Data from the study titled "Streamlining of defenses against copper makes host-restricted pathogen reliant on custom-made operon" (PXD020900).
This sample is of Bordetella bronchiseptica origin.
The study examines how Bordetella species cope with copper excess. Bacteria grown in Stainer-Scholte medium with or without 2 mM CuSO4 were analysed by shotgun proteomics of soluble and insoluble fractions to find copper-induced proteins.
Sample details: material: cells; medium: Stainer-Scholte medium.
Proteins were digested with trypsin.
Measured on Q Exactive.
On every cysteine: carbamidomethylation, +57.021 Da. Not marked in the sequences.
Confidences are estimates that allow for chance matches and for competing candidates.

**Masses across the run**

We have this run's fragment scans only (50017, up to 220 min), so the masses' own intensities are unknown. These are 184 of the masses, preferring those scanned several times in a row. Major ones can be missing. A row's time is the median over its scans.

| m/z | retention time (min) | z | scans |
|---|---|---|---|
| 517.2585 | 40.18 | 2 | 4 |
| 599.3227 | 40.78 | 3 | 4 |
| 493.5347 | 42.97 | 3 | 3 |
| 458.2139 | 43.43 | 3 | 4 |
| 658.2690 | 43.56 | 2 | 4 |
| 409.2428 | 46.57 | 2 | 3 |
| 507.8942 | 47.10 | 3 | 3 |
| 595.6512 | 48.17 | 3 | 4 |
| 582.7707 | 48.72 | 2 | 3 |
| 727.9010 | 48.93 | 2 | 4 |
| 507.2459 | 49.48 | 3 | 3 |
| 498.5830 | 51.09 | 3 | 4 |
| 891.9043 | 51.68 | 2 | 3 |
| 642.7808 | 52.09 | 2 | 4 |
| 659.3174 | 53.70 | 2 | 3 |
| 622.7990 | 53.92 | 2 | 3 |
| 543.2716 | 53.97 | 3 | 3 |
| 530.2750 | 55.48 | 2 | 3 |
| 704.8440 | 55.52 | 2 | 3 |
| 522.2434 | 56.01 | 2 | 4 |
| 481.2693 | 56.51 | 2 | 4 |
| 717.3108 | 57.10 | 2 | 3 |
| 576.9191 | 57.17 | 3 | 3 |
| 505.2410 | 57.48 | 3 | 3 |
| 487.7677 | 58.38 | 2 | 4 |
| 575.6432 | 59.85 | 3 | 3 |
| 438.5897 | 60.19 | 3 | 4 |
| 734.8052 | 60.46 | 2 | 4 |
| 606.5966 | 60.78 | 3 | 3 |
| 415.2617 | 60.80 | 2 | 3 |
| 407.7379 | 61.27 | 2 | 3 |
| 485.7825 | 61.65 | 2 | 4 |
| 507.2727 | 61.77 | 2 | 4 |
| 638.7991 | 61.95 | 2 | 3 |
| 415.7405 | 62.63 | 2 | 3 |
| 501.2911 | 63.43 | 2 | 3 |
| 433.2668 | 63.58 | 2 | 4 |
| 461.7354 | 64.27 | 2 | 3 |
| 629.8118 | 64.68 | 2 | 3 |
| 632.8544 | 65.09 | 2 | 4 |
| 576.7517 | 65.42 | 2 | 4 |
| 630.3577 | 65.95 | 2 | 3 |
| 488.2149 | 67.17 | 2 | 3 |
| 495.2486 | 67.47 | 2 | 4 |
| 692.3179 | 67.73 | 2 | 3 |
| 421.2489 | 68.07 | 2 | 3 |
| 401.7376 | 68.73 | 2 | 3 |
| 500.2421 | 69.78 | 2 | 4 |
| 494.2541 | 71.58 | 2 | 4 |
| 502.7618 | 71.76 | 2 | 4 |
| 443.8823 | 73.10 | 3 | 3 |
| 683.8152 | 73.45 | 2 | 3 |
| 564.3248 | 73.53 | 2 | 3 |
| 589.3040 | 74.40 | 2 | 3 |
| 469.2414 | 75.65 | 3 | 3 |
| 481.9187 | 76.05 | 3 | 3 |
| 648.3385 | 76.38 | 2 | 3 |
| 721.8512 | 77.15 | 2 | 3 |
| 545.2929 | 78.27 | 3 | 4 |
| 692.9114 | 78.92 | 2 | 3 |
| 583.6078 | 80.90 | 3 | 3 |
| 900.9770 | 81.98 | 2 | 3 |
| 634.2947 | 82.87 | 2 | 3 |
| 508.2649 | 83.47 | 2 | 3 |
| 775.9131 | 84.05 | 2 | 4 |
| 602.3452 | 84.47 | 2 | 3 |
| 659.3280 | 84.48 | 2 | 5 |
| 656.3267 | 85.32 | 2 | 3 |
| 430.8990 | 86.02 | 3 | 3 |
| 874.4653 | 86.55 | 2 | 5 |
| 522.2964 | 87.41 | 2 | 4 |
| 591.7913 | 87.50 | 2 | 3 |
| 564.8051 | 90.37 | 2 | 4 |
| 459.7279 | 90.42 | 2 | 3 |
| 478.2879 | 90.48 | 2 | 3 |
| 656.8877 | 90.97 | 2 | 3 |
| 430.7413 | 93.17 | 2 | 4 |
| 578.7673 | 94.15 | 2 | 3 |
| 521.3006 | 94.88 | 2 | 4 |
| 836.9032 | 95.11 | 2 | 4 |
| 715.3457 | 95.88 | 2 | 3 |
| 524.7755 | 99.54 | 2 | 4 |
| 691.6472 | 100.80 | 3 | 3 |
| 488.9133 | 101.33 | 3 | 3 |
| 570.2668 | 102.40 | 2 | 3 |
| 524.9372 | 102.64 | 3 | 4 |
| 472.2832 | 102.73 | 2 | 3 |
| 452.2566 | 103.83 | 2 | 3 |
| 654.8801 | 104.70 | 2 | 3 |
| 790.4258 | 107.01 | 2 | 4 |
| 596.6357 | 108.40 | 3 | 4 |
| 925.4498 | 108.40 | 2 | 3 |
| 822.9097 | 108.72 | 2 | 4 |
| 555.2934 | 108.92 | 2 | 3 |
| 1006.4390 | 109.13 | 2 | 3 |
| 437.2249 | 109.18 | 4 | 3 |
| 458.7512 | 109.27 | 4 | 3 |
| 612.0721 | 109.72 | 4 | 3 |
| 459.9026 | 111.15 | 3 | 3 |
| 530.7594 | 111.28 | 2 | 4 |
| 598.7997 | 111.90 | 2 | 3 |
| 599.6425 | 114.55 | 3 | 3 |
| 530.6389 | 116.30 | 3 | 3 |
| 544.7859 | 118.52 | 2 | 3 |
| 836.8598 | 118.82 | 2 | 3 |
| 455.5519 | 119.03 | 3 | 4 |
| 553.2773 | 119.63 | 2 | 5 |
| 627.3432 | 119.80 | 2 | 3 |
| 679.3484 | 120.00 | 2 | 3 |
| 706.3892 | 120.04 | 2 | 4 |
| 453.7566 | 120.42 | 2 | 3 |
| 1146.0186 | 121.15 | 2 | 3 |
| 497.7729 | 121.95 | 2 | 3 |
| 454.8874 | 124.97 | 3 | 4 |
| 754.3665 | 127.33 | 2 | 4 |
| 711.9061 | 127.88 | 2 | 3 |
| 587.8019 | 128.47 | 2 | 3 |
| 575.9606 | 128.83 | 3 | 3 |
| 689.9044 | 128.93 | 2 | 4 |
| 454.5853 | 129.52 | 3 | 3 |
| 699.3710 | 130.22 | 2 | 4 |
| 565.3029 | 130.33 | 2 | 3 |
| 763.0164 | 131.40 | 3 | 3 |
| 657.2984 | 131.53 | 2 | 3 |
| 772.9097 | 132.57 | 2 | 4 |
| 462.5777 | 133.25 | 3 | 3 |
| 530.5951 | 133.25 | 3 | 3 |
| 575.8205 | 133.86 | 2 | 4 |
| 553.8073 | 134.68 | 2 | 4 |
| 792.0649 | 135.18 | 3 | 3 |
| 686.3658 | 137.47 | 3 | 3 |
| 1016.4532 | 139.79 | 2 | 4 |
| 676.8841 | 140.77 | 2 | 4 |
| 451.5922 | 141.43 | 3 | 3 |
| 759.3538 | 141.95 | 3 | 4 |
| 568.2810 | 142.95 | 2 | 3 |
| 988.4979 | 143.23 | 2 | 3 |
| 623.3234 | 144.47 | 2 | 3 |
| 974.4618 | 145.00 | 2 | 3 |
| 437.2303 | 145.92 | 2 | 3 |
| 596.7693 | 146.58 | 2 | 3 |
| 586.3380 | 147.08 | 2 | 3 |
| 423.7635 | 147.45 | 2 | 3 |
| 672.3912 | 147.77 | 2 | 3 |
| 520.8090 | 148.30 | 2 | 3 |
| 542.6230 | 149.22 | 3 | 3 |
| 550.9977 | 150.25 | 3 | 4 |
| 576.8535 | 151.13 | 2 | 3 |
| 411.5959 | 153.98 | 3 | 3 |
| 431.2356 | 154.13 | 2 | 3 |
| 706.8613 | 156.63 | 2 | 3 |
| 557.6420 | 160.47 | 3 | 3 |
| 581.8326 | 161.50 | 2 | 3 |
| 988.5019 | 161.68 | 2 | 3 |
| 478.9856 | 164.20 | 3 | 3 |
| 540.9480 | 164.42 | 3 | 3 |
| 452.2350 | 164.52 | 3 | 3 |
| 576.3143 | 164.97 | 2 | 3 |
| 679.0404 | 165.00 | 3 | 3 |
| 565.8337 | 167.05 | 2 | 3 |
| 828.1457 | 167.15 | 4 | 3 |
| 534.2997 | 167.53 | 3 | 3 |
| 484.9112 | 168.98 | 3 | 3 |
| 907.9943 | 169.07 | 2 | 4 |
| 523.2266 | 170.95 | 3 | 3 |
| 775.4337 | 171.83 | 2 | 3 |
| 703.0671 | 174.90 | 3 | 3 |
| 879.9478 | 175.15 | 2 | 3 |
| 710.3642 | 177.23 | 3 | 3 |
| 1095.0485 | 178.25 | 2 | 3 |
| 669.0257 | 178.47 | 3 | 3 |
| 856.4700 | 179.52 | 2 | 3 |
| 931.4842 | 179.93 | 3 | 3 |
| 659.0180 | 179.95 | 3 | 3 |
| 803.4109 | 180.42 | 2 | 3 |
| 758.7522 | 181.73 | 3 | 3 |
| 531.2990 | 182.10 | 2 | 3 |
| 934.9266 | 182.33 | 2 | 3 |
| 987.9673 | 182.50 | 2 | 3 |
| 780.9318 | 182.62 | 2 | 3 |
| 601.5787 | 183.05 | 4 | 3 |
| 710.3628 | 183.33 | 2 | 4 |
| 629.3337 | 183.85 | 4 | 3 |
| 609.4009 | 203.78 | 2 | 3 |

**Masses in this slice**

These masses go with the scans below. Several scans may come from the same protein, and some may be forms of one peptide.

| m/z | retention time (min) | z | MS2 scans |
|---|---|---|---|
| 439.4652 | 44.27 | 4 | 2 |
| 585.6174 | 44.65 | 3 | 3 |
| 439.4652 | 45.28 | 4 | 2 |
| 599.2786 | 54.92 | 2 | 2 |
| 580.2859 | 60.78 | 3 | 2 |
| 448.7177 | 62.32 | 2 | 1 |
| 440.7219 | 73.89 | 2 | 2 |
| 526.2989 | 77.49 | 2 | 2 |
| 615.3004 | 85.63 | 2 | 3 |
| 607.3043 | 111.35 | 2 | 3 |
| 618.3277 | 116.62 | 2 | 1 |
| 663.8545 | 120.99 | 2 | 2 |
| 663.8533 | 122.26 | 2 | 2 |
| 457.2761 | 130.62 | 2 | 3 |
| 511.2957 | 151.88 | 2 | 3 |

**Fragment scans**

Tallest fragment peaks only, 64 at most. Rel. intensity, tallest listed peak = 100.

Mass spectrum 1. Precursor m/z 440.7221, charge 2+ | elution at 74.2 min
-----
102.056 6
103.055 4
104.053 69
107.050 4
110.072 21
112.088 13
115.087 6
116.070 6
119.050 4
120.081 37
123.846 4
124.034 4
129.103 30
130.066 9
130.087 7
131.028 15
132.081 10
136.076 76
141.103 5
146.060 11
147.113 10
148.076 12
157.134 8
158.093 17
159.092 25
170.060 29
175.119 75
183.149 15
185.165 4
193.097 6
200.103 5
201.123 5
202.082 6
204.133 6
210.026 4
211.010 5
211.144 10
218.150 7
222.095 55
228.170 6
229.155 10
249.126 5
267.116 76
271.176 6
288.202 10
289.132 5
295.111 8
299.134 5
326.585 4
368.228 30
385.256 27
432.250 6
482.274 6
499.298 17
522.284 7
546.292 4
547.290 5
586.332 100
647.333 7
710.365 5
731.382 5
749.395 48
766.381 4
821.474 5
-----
Fragment ions: 104.053 Imm-M, 112.088 Imm-R-17, 136.076 Imm-Y, 158.093 y1-17, 175.119 y1, 183.149 int(PL-28), 202.082 int(SN), 211.144 int(PL), 267.116 a2, 271.176 y2-17, 288.202 y2, 295.111 b2, 299.134 int(SNP), 368.228 y3-17, 385.256 y3, 482.274 y4-17, 499.298 y4, 586.332 y5, 731.382 y6-18, 749.395 y6
Candidates, best first: {"MYSNPLR": "99%"}

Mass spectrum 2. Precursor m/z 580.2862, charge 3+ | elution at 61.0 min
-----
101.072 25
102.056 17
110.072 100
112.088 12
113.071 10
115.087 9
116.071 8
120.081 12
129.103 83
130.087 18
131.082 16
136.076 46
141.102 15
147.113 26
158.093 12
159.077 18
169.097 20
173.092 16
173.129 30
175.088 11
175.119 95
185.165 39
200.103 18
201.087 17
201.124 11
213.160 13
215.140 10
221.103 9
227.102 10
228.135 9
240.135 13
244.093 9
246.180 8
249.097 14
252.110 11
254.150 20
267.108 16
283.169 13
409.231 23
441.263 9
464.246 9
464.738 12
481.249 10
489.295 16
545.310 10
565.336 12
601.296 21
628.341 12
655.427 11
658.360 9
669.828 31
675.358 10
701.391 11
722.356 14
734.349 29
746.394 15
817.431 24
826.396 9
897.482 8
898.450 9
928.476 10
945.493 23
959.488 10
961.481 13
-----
Fragment ions: 102.056 Imm-E, 110.072 Imm-H, 112.088 Imm-R-17, 131.082 a2, 136.076 Imm-Y, 158.093 y1-17, 159.077 b2, 175.119 y1, 254.150 b3-18, 283.169 y4^2+, 409.231 y3, 565.336 y4, 601.296 y9^2+, 669.828 y10^2+, 734.349 y11^2+, 826.396 y6-17
Candidates, best first: {"ASIEHNMLYDRPHR": "99%"}
Probable co-eluting peptide: IVQAAADKWR (2+, m/z 579.33): 213.160 b2, 489.295 y3, 675.358 y5, 746.394 y6, 817.431 y7, 945.493 y8

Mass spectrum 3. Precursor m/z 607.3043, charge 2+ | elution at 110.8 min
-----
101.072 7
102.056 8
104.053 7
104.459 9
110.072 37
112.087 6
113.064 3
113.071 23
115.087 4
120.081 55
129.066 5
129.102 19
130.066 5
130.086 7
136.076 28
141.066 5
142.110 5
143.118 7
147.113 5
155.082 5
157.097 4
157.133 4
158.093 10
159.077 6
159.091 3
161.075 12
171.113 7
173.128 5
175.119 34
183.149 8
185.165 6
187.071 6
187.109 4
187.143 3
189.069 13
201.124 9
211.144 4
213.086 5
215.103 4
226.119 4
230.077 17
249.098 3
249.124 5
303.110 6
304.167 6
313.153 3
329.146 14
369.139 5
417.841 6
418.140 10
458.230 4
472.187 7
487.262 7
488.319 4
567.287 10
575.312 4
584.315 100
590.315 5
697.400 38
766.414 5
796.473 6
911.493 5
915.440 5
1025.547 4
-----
Fragment ions: 104.053 Imm-M, 112.087 Imm-R-17, 158.093 y1-17, 161.075 a2, 175.119 y1, 189.069 b2, 303.110 b3, 313.153 int(GPSA), 329.146 int(NDV), 418.140 b4, 487.262 y5, 567.287 y6-17, 584.315 y6, 697.400 y7, 796.473 y8, 911.493 y9, 1025.547 y10
Candidates, best first: {"GMNDVLPGPSAR": "99%"}

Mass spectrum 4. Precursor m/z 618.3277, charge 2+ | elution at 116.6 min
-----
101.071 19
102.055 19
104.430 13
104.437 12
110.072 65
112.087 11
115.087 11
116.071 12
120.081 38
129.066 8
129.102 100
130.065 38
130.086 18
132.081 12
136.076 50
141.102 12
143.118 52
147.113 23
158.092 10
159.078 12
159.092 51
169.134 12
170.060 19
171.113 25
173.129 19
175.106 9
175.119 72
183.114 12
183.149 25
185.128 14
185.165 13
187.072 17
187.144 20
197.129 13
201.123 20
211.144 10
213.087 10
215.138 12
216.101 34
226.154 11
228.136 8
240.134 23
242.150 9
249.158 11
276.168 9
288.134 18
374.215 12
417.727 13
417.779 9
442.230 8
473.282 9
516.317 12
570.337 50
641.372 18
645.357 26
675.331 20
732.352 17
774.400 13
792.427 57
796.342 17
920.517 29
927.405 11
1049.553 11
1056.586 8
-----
Fragment ions: 102.055 Imm-E, 112.087 Imm-R-17, 120.081 Imm-F, 158.092 y1-17, 159.092 Imm-W, 175.119 y1, 288.134 a2, 516.317 y4, 645.357 y5, 792.427 y6, 920.517 y7, 1049.553 y8
Candidates, best first: {"WEKFEEIVR": "95%"}

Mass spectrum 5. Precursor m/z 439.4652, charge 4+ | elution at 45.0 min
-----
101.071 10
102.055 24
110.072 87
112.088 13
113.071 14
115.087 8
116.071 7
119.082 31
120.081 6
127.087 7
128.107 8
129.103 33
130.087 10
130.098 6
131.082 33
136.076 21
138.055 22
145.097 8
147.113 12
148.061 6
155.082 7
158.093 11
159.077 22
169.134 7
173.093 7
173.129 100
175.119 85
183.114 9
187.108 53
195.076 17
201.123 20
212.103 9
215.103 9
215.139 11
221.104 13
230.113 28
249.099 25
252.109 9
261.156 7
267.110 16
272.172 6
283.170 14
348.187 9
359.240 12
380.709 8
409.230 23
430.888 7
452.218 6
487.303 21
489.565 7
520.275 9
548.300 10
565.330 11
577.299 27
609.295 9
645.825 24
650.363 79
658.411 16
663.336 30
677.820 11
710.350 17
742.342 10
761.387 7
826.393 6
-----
Against scan 2, this peptide measures about 15.99 Da heavier. Shared peaks include scan 2's b2, y1, y3, y4 and y4^2+. Moved by the same mass, divided by the ion's charge: scan 2's y9^2+ to 609.295, y10^2+ to 677.820, y11^2+ to 742.342.
Fragment ions: 102.055 Imm-E, 110.072 Imm-H, 112.088 Imm-R-17, 131.082 a2, 136.076 Imm-Y, 158.093 y1-17, 159.077 b2, 175.119 y1, 283.170 y4^2+, 409.230 y3, 452.218 y10^3+, 548.300 y4-17, 565.330 y4, 577.299 y9-64^2+, 609.295 y9^2+, 645.825 y10-64^2+, 663.336 y5-17, 677.820 y10^2+, 710.350 y11-64^2+, 742.342 y11^2+, 826.393 y6-17
Candidates, best first: {"ASIEHNM(+15.99)LYDRPHR": "99%"}

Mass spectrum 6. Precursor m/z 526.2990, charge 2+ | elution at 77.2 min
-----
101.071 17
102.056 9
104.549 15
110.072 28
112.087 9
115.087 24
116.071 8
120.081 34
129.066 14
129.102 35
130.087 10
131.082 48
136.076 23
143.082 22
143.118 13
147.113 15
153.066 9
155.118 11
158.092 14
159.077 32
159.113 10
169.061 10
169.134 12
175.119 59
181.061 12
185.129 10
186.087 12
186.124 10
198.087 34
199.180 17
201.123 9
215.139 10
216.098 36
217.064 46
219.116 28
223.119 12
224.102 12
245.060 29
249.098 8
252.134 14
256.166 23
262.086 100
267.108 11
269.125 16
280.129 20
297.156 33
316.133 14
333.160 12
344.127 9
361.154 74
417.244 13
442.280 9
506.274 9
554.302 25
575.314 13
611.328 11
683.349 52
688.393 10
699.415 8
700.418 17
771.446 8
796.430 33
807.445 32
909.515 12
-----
Fragment ions: 102.056 Imm-E, 110.072 Imm-H, 112.087 Imm-R-17, 115.087 a2, 143.082 b2, 158.092 y1-17, 175.119 y1, 256.166 b3, 417.244 y3, 554.302 y4, 683.349 y5, 796.430 y6, 909.515 y7
Candidates, best first: {"AALIEHLER": "99%"}

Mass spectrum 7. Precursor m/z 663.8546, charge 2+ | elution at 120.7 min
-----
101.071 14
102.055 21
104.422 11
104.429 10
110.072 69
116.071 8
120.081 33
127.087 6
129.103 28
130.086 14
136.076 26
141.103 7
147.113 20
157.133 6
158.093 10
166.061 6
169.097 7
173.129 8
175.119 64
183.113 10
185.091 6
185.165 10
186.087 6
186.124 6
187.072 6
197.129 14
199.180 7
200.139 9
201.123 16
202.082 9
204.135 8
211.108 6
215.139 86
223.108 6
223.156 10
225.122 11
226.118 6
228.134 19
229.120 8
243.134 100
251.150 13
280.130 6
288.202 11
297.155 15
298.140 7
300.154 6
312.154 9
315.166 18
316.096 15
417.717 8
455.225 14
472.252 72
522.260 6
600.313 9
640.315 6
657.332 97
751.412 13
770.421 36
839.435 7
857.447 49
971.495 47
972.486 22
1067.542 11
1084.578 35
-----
Fragment ions: 101.071 Imm-Q, 102.055 Imm-E, 141.103 int(PA-28), 158.093 y1-17, 169.097 int(PA), 173.129 int(SL-28), 175.119 y1, 183.113 int(SL-18), 186.087 int(GQ), 200.139 int(LN-28), 201.123 int(SL), 202.082 int(NS), 215.139 a2, 225.122 b2-18, 226.118 int(QP), 228.134 int(LN), 243.134 b2, 280.130 int(PAE-18), 297.155 int(QPA), 298.140 int(PAE), 315.166 int(LNS), 455.225 y4-17, 472.252 y4, 600.313 y5, 657.332 y6, 770.421 y7, 839.435 y8-18, 857.447 y8, 971.495 y9, 1067.542 y10-17, 1084.578 y10
Candidates, best first: {"LELNSLGQPAER": "99%"}

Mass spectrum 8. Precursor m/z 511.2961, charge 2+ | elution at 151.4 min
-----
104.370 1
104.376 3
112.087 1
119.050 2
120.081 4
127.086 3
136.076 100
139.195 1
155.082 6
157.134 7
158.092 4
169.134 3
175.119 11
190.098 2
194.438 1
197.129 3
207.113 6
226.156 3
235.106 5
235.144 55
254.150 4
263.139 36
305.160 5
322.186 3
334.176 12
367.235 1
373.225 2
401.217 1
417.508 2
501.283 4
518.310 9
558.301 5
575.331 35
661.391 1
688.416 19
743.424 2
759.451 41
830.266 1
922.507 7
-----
Fragment ions: 112.087 Imm-R-17, 120.081 Imm-F, 127.086 int(GP-28), 136.076 Imm-Y, 155.082 int(GP), 158.092 y1-17, 169.134 int(PV-28), 175.119 y1, 197.129 int(PV), 207.113 int(YA-28), 235.106 int(YA), 235.144 a2, 254.150 int(GPV), 263.139 b2, 305.160 y2-17, 322.186 y2, 334.176 b3, 367.235 int(IGPV), 401.217 int(GPVF), 501.283 y4-17, 518.310 y4, 558.301 y5-17, 575.331 y5, 688.416 y6, 759.451 y7, 922.507 y8
Candidates, best first: {"VYAIGPVFR": "99%"}

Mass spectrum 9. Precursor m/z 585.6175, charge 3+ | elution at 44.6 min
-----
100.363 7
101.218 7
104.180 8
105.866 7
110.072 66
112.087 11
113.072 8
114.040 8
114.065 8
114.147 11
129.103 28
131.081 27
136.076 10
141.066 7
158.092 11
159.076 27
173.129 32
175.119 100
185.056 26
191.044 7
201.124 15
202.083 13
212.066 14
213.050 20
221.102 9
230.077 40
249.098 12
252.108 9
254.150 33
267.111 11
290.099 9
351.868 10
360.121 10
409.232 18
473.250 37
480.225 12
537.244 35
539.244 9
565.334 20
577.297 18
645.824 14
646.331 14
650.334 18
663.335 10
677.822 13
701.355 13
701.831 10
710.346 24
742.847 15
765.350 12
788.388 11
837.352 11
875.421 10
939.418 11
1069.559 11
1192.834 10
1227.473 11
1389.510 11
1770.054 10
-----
The same neutral mass as scan 5, in a different charge state and at about the same time. Recurring here: scan 5's b2, y1, y3, y4 and y10^2+.
Fragment ions: 110.072 Imm-H, 112.087 Imm-R-17, 131.081 a2, 136.076 Imm-Y, 141.066 b2-18, 158.092 y1-17, 159.076 b2, 175.119 y1, 254.150 b3-18, 409.232 y3, 565.334 y4, 645.824 y10-64^2+, 646.331 y10-64^2+ 13C, 663.335 y5-17, 677.822 y10^2+
Candidates, best first: {"ASIEHNM(+15.99)LYDRPHR": "90%"}
Probable co-eluting peptide: DNSSDLGGTM(+15.99)R (2+, m/z 584.75): 230.077 b2, 480.225 y4, 537.244 y5, 650.334 y6, 939.418 y9

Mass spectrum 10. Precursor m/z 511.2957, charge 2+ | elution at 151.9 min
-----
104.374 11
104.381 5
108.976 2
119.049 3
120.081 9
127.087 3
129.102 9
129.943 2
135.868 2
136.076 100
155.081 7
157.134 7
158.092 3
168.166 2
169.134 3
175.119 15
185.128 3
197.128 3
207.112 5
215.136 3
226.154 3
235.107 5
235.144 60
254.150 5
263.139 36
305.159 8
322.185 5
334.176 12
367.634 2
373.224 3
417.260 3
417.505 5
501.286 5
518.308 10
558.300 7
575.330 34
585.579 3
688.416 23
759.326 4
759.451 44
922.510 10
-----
The same precursor as scan 8. The peaks in common include scan 8's b3, y1, y2, y4, y5, y6, y7 and y8.
Fragment ions: 120.081 Imm-F, 127.087 int(GP-28), 136.076 Imm-Y, 155.081 int(GP), 157.134 int(AI-28), 158.092 y1-17, 169.134 int(PV-28), 175.119 y1, 185.128 int(AI), 197.128 int(PV), 207.112 int(YA-28), 235.107 int(YA), 235.144 a2, 254.150 int(GPV), 263.139 b2, 305.159 y2-17, 322.185 y2, 334.176 b3, 501.286 y4-17, 518.308 y4, 558.300 y5-17, 575.330 y5, 688.416 y6, 759.451 y7, 922.510 y8
Candidates, best first: {"VYAIGPVFR": "99%"}

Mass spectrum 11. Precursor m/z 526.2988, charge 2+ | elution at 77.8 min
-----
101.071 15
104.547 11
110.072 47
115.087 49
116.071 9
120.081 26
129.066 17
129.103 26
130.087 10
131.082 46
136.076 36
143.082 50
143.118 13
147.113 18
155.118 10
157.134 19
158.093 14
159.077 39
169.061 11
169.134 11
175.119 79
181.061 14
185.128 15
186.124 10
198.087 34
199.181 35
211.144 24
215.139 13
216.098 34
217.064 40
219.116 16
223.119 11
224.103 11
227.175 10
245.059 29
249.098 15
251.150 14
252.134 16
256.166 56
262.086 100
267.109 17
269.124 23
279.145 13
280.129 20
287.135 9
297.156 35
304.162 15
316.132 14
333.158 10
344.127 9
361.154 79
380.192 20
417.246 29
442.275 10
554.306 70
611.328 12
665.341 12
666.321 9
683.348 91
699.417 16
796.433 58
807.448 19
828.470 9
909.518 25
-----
The same precursor as scan 6. Shared peaks include scan 6's b2, b3, y1, y3, y4, y5, y6 and y7.
Fragment ions: 110.072 Imm-H, 115.087 a2, 143.082 b2, 158.093 y1-17, 175.119 y1, 256.166 b3, 287.135 y2-17, 304.162 y2, 380.192 int(IEH), 417.246 y3, 554.306 y4, 665.341 y5-18, 666.321 y5-17, 683.348 y5, 796.433 y6, 909.518 y7
Candidates, best first: {"AALIEHLER": "99%"}

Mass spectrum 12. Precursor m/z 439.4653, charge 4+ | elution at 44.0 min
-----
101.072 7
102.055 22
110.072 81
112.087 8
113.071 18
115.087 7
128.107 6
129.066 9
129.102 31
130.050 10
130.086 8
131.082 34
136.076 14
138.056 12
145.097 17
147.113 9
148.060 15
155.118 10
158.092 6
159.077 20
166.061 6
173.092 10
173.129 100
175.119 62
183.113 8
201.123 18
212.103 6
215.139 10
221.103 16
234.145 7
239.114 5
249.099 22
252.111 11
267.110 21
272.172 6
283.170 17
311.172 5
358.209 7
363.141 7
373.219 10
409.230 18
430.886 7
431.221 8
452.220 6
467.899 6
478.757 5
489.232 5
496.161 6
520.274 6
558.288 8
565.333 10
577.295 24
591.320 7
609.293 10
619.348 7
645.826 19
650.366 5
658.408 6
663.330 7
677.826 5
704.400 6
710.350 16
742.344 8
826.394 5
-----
The same precursor as scan 5. Shared peaks include scan 5's y1, y3, y4, y4^2+, y9^2+, y10^2+, y10^3+ and y11^2+.
Fragment ions: 102.055 Imm-E, 110.072 Imm-H, 112.087 Imm-R-17, 131.082 a2, 136.076 Imm-Y, 158.092 y1-17, 159.077 b2, 175.119 y1, 283.170 y4^2+, 409.230 y3, 452.220 y10^3+, 478.757 y7^2+, 565.333 y4, 577.295 y9-64^2+, 609.293 y9^2+, 645.826 y10-64^2+, 663.330 y5-17, 677.826 y10^2+, 710.350 y11-64^2+, 742.344 y11^2+, 826.394 y6-17
Candidates, best first: {"ASIEHNM(+15.99)LYDRPHR": "99%"}

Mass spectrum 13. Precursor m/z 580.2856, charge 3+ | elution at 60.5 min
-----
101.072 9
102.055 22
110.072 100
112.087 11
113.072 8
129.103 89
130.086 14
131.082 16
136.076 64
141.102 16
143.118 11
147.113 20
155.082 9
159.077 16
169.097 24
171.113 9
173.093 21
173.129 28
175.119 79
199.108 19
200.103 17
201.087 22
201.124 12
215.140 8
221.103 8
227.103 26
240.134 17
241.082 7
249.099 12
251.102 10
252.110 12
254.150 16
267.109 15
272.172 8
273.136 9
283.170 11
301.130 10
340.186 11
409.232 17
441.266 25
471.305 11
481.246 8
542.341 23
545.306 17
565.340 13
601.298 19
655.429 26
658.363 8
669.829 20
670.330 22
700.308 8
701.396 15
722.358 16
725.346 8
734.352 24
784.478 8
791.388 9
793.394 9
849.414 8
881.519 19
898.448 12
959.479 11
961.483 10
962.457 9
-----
Same precursor as scan 2. The peaks in common include that scan's b2, y1, y3, y4^2+, y9^2+, y10^2+ and y11^2+.
Fragment ions: 102.055 Imm-E, 110.072 Imm-H, 112.087 Imm-R-17, 131.082 a2, 136.076 Imm-Y, 159.077 b2, 175.119 y1, 254.150 b3-18, 283.170 y4^2+, 409.232 y3, 601.298 y9^2+, 669.829 y10^2+, 670.330 y10^2+ 13C, 725.346 y11-18^2+, 734.352 y11^2+
Candidates, best first: {"ASIEHNMLYDRPHR": "99%"}

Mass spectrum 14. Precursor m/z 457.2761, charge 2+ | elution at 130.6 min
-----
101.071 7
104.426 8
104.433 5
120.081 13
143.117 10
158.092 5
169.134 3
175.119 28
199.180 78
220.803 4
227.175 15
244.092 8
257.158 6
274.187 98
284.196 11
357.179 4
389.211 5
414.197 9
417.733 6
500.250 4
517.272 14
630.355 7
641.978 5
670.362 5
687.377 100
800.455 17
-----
Fragment ions: 101.071 Imm-Q, 158.092 y1-17, 175.119 y1, 199.180 a2, 227.175 b2, 244.092 int(QD), 257.158 y2-17, 274.187 y2, 284.196 b3, 357.179 int(LQD), 389.211 y3, 414.197 int(GLQD), 500.250 y4-17, 517.272 y4, 630.355 y5, 687.377 y6, 800.455 y7
Candidates, best first: {"LLGLQDVR": "99%"}

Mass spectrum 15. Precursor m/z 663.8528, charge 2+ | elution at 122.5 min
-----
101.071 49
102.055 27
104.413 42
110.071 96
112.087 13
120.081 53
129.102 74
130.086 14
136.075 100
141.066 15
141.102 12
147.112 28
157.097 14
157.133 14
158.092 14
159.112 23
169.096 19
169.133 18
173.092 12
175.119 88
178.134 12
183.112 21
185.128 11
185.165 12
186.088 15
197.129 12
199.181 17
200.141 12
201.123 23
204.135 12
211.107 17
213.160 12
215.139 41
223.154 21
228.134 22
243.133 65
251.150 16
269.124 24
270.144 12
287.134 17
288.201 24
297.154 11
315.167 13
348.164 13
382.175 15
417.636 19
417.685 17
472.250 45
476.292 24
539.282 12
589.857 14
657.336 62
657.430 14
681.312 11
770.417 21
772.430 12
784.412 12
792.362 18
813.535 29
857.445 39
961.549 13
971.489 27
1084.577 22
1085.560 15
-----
Same precursor as scan 7, but 2 min later. The peaks in common include scan 7's b2, y1, y4, y6, y7, y8, y9 and y10.
Fragment ions: 101.071 Imm-Q, 102.055 Imm-E, 112.087 Imm-R-17, 158.092 y1-17, 175.119 y1, 215.139 a2, 243.133 b2, 287.134 y2-17, 297.154 int(QPA), 315.167 int(LNS), 472.250 y4, 539.282 b5-18, 657.336 y6, 770.417 y7, 857.445 y8, 971.489 y9, 1084.577 y10
Candidates, best first: {"LELNSLGQPAER": "99%"}

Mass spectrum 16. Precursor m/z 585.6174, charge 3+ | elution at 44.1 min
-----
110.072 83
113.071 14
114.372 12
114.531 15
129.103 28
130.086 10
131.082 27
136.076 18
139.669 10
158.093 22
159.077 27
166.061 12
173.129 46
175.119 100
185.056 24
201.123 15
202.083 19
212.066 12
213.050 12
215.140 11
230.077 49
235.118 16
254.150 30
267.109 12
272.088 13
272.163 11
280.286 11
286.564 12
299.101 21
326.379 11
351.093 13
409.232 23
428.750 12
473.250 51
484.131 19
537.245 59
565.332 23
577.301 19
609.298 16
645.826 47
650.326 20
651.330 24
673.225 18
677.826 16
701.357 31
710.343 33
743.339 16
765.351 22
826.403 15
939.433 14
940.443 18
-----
The same precursor as scan 9. Recurring here: that scan's b2, y1, y3, y4 and y10^2+.
Fragment ions: 110.072 Imm-H, 131.082 a2, 136.076 Imm-Y, 158.093 y1-17, 159.077 b2, 175.119 y1, 254.150 b3-18, 272.163 b3, 409.232 y3, 565.332 y4, 577.301 y9-64^2+, 609.298 y9^2+, 645.826 y10-64^2+, 677.826 y10^2+, 826.403 y6-17
Candidates, best first: {"ASIEHNM(+15.99)LYDRPHR": "99%"}

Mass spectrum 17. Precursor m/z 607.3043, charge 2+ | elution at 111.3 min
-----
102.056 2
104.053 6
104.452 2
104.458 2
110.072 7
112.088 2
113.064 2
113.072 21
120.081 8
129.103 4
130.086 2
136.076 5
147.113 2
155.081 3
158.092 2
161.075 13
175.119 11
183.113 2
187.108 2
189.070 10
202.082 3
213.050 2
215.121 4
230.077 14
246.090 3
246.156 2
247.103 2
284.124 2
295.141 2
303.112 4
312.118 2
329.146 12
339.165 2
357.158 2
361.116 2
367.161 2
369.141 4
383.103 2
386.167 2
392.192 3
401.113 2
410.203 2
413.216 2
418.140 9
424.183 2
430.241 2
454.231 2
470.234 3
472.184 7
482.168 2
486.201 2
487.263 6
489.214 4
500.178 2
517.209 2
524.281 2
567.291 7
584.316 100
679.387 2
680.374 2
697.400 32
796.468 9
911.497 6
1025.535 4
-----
The same precursor as scan 3. Shared peaks include scan 3's b4, y1, y5, y6, y7, y8, y9 and y10.
Fragment ions: 104.053 Imm-M, 112.088 Imm-R-17, 155.081 int(PG), 158.092 y1-17, 161.075 a2, 175.119 y1, 189.070 b2, 202.082 int(ND-28), 230.077 int(ND), 246.090 int(MN), 246.156 y2, 303.112 b3, 329.146 int(NDV), 339.165 int(PGPS), 361.116 int(MND), 401.113 b4-17, 410.203 int(PGPSA), 413.216 y4-17, 418.140 b4, 430.241 y4, 470.234 y5-17, 487.263 y5, 489.214 a5, 500.178 b5-17, 517.209 b5, 567.291 y6-17, 584.316 y6, 679.387 y7-18, 680.374 y7-17, 697.400 y7, 796.468 y8, 911.497 y9, 1025.535 y10
Candidates, best first: {"GMNDVLPGPSAR": "99%"}

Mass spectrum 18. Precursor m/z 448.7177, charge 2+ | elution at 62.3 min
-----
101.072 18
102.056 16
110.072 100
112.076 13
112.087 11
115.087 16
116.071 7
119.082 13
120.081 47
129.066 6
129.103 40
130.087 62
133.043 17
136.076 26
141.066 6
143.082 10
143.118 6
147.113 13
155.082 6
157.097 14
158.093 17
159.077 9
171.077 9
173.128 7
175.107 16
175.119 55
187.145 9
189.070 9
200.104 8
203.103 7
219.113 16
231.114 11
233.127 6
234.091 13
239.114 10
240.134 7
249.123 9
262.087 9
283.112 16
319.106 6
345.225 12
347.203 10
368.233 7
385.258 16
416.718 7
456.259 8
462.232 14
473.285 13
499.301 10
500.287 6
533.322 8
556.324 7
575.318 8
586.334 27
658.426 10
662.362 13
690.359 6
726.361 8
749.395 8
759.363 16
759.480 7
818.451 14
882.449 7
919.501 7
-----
Compared with scan 1, the neutral mass is about 15.99 Da heavier. Shared peaks include scan 1's y1, y3, y4, y5 and y6.
Fragment ions: 112.087 Imm-R-17, 136.076 Imm-Y, 158.093 y1-17, 175.119 y1, 283.112 a2, 368.233 y3-17, 385.258 y3, 416.718 p-64^2+, 499.301 y4, 586.334 y5, 749.395 y6
Candidates, best first: {"M(+15.99)YSNPLR": "99%"}

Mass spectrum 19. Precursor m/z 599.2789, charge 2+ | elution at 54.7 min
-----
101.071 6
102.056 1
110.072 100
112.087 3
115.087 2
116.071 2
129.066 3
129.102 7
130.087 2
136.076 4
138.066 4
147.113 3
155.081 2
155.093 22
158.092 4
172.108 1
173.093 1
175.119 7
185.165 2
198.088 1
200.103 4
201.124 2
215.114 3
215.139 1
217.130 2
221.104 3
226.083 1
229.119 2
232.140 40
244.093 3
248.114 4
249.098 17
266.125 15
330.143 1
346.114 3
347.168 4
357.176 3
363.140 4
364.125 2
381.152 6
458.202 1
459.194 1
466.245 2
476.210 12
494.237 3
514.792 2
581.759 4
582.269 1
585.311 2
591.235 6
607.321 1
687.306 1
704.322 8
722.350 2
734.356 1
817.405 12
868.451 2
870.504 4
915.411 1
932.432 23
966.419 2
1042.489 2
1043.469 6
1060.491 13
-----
Fragment ions: 101.071 Imm-Q, 102.056 Imm-E, 110.072 Imm-H, 112.087 Imm-R-17, 158.092 y1-17, 175.119 y1, 201.124 int(DI-28), 215.114 y2-17, 229.119 int(DI), 232.140 y2, 244.093 int(QD), 248.114 b2-18, 249.098 b2-17, 266.125 b2, 330.143 y3-17, 347.168 y3, 357.176 int(QDI), 363.140 b3-18, 364.125 b3-17, 381.152 b3, 458.202 y4-18, 466.245 a4, 476.210 y4, 494.237 b4, 591.235 y5, 607.321 b5, 704.322 y6, 722.350 b6, 817.405 y7, 915.411 y8-17, 932.432 y8, 966.419 b8, 1042.489 y9-18, 1043.469 y9-17, 1060.491 y9
Candidates, best first: {"HQDILDEDGR": "99%"}

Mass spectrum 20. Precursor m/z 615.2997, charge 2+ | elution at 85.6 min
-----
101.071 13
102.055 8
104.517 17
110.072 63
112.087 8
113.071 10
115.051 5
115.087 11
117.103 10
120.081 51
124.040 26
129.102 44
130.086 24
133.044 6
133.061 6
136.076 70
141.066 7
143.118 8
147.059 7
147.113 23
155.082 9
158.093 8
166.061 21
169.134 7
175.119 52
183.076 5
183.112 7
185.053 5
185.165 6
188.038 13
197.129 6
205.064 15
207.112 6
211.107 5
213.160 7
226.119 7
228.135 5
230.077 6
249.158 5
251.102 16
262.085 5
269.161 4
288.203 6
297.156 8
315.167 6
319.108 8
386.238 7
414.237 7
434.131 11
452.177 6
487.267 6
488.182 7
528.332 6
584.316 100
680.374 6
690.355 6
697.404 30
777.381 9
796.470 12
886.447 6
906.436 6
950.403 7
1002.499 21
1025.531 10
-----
Against scan 3, the neutral mass is about 15.99 Da heavier. Shared peaks include scan 3's y1, y5, y6, y7, y8 and y10. Shifted by that mass: scan 3's b2 to 205.064, b3 to 319.108, b4 to 434.131.
Fragment ions: 112.087 Imm-R-17, 141.066 b2-64, 158.093 y1-17, 175.119 y1, 205.064 b2, 319.108 b3, 434.131 b4, 487.267 y5, 584.316 y6, 680.374 y7-17, 697.404 y7, 796.470 y8, 1025.531 y10
Candidates, best first: {"GM(+15.99)NDVLPGPSAR": "99%"}

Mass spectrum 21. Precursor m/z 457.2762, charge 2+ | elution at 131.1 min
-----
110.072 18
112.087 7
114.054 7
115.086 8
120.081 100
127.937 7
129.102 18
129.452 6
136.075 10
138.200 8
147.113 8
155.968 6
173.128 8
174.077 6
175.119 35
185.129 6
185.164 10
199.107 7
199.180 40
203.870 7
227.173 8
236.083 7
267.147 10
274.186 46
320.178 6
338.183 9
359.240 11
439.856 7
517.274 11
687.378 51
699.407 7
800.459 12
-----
The same precursor as scan 14. Shared peaks include scan 14's b2, y1, y2, y4, y6 and y7.
Fragment ions: 112.087 Imm-R-17, 175.119 y1, 199.180 a2, 227.173 b2, 274.186 y2, 517.274 y4, 687.378 y6, 800.459 y7
Candidates, best first: {"LLGLQDVR": "98%"}

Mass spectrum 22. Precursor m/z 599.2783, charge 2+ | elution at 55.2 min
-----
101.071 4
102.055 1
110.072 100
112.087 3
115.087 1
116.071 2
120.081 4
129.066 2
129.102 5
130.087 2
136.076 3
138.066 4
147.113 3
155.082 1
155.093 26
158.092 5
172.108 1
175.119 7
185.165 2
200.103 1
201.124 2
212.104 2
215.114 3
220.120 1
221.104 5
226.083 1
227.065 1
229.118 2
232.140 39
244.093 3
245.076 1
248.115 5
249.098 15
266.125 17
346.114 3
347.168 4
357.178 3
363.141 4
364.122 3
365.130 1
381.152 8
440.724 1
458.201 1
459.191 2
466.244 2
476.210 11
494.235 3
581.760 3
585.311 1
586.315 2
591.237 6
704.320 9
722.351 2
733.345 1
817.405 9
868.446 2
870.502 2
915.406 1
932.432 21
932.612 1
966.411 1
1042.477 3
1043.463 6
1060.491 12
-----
The same precursor as scan 19. Shared peaks include that scan's y2, y3, y4, y5, y6, y7, y8 and y9.
Fragment ions: 101.071 Imm-Q, 102.055 Imm-E, 110.072 Imm-H, 112.087 Imm-R-17, 158.092 y1-17, 175.119 y1, 201.124 int(DI-28), 215.114 y2-17, 227.065 int(DE-18), 229.118 int(DI), 232.140 y2, 244.093 int(QD), 245.076 int(DE), 248.115 b2-18, 249.098 b2-17, 266.125 b2, 347.168 y3, 357.178 int(QDI), 363.141 b3-18, 364.122 b3-17, 381.152 b3, 458.201 y4-18, 466.244 a4, 476.210 y4, 494.235 b4, 591.237 y5, 704.320 y6, 722.351 b6, 817.405 y7, 915.406 y8-17, 932.432 y8, 966.411 b8, 1042.477 y9-18, 1043.463 y9-17, 1060.491 y9
Candidates, best first: {"HQDILDEDGR": "99%"}

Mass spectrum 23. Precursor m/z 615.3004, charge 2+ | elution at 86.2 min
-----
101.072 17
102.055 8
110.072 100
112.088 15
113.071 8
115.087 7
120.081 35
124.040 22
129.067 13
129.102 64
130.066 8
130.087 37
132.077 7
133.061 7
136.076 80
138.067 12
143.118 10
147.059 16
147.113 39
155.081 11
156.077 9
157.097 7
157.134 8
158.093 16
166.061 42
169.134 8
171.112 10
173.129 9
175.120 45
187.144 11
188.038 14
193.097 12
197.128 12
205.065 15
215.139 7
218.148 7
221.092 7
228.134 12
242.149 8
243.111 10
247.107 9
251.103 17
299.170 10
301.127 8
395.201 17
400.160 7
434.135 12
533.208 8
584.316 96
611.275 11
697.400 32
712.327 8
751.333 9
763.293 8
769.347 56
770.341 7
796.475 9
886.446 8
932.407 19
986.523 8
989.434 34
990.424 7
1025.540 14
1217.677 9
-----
The same precursor as scan 20. Shared peaks include that scan's b2, b4, y1, y6, y7, y8 and y10.
Fragment ions: 112.088 Imm-R-17, 158.093 y1-17, 175.120 y1, 205.065 b2, 434.135 b4, 533.208 b5, 584.316 y6, 697.400 y7, 796.475 y8, 1025.540 y10
Candidates, best first: {"GM(+15.99)NDVLPGPSAR": "90%"}

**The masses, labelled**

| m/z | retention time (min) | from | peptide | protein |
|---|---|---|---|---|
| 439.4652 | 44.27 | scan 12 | ASIEHNM(+15.99)LYDRPHR | hisS |
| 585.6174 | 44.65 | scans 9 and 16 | ASIEHNM(+15.99)LYDRPHR | hisS |
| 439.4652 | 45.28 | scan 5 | ASIEHNM(+15.99)LYDRPHR | hisS |
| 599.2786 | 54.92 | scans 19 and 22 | HQDILDEDGR | hisS |
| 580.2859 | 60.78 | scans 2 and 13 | ASIEHNMLYDRPHR | hisS |
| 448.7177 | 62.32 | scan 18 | M(+15.99)YSNPLR | hisS |
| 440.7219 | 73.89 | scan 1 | MYSNPLR | hisS |
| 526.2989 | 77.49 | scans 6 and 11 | AALIEHLER | hisS |
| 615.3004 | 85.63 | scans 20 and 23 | GM(+15.99)NDVLPGPSAR | hisS |
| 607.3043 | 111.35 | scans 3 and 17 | GMNDVLPGPSAR | hisS |
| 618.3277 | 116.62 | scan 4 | WEKFEEIVR | hisS |
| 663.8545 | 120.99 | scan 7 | LELNSLGQPAER | hisS |
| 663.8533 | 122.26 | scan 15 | LELNSLGQPAER | hisS |
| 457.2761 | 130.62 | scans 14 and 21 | LLGLQDVR | hisS |
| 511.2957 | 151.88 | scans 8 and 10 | VYAIGPVFR | hisS |

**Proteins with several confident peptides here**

- Scans 1, 2, 3, 4, 5, 6, 7, 8, 9, 10, 11, 12, 13, 14, 15, 16, 17, 18, 19, 20, 21, 22 and 23: 9 peptides of Histidine--tRNA ligase (hisS, Q7WHN1). These scans cover residues 13-33, 95-117, 158-177, 182-200 and 203-209 of its 428 residues.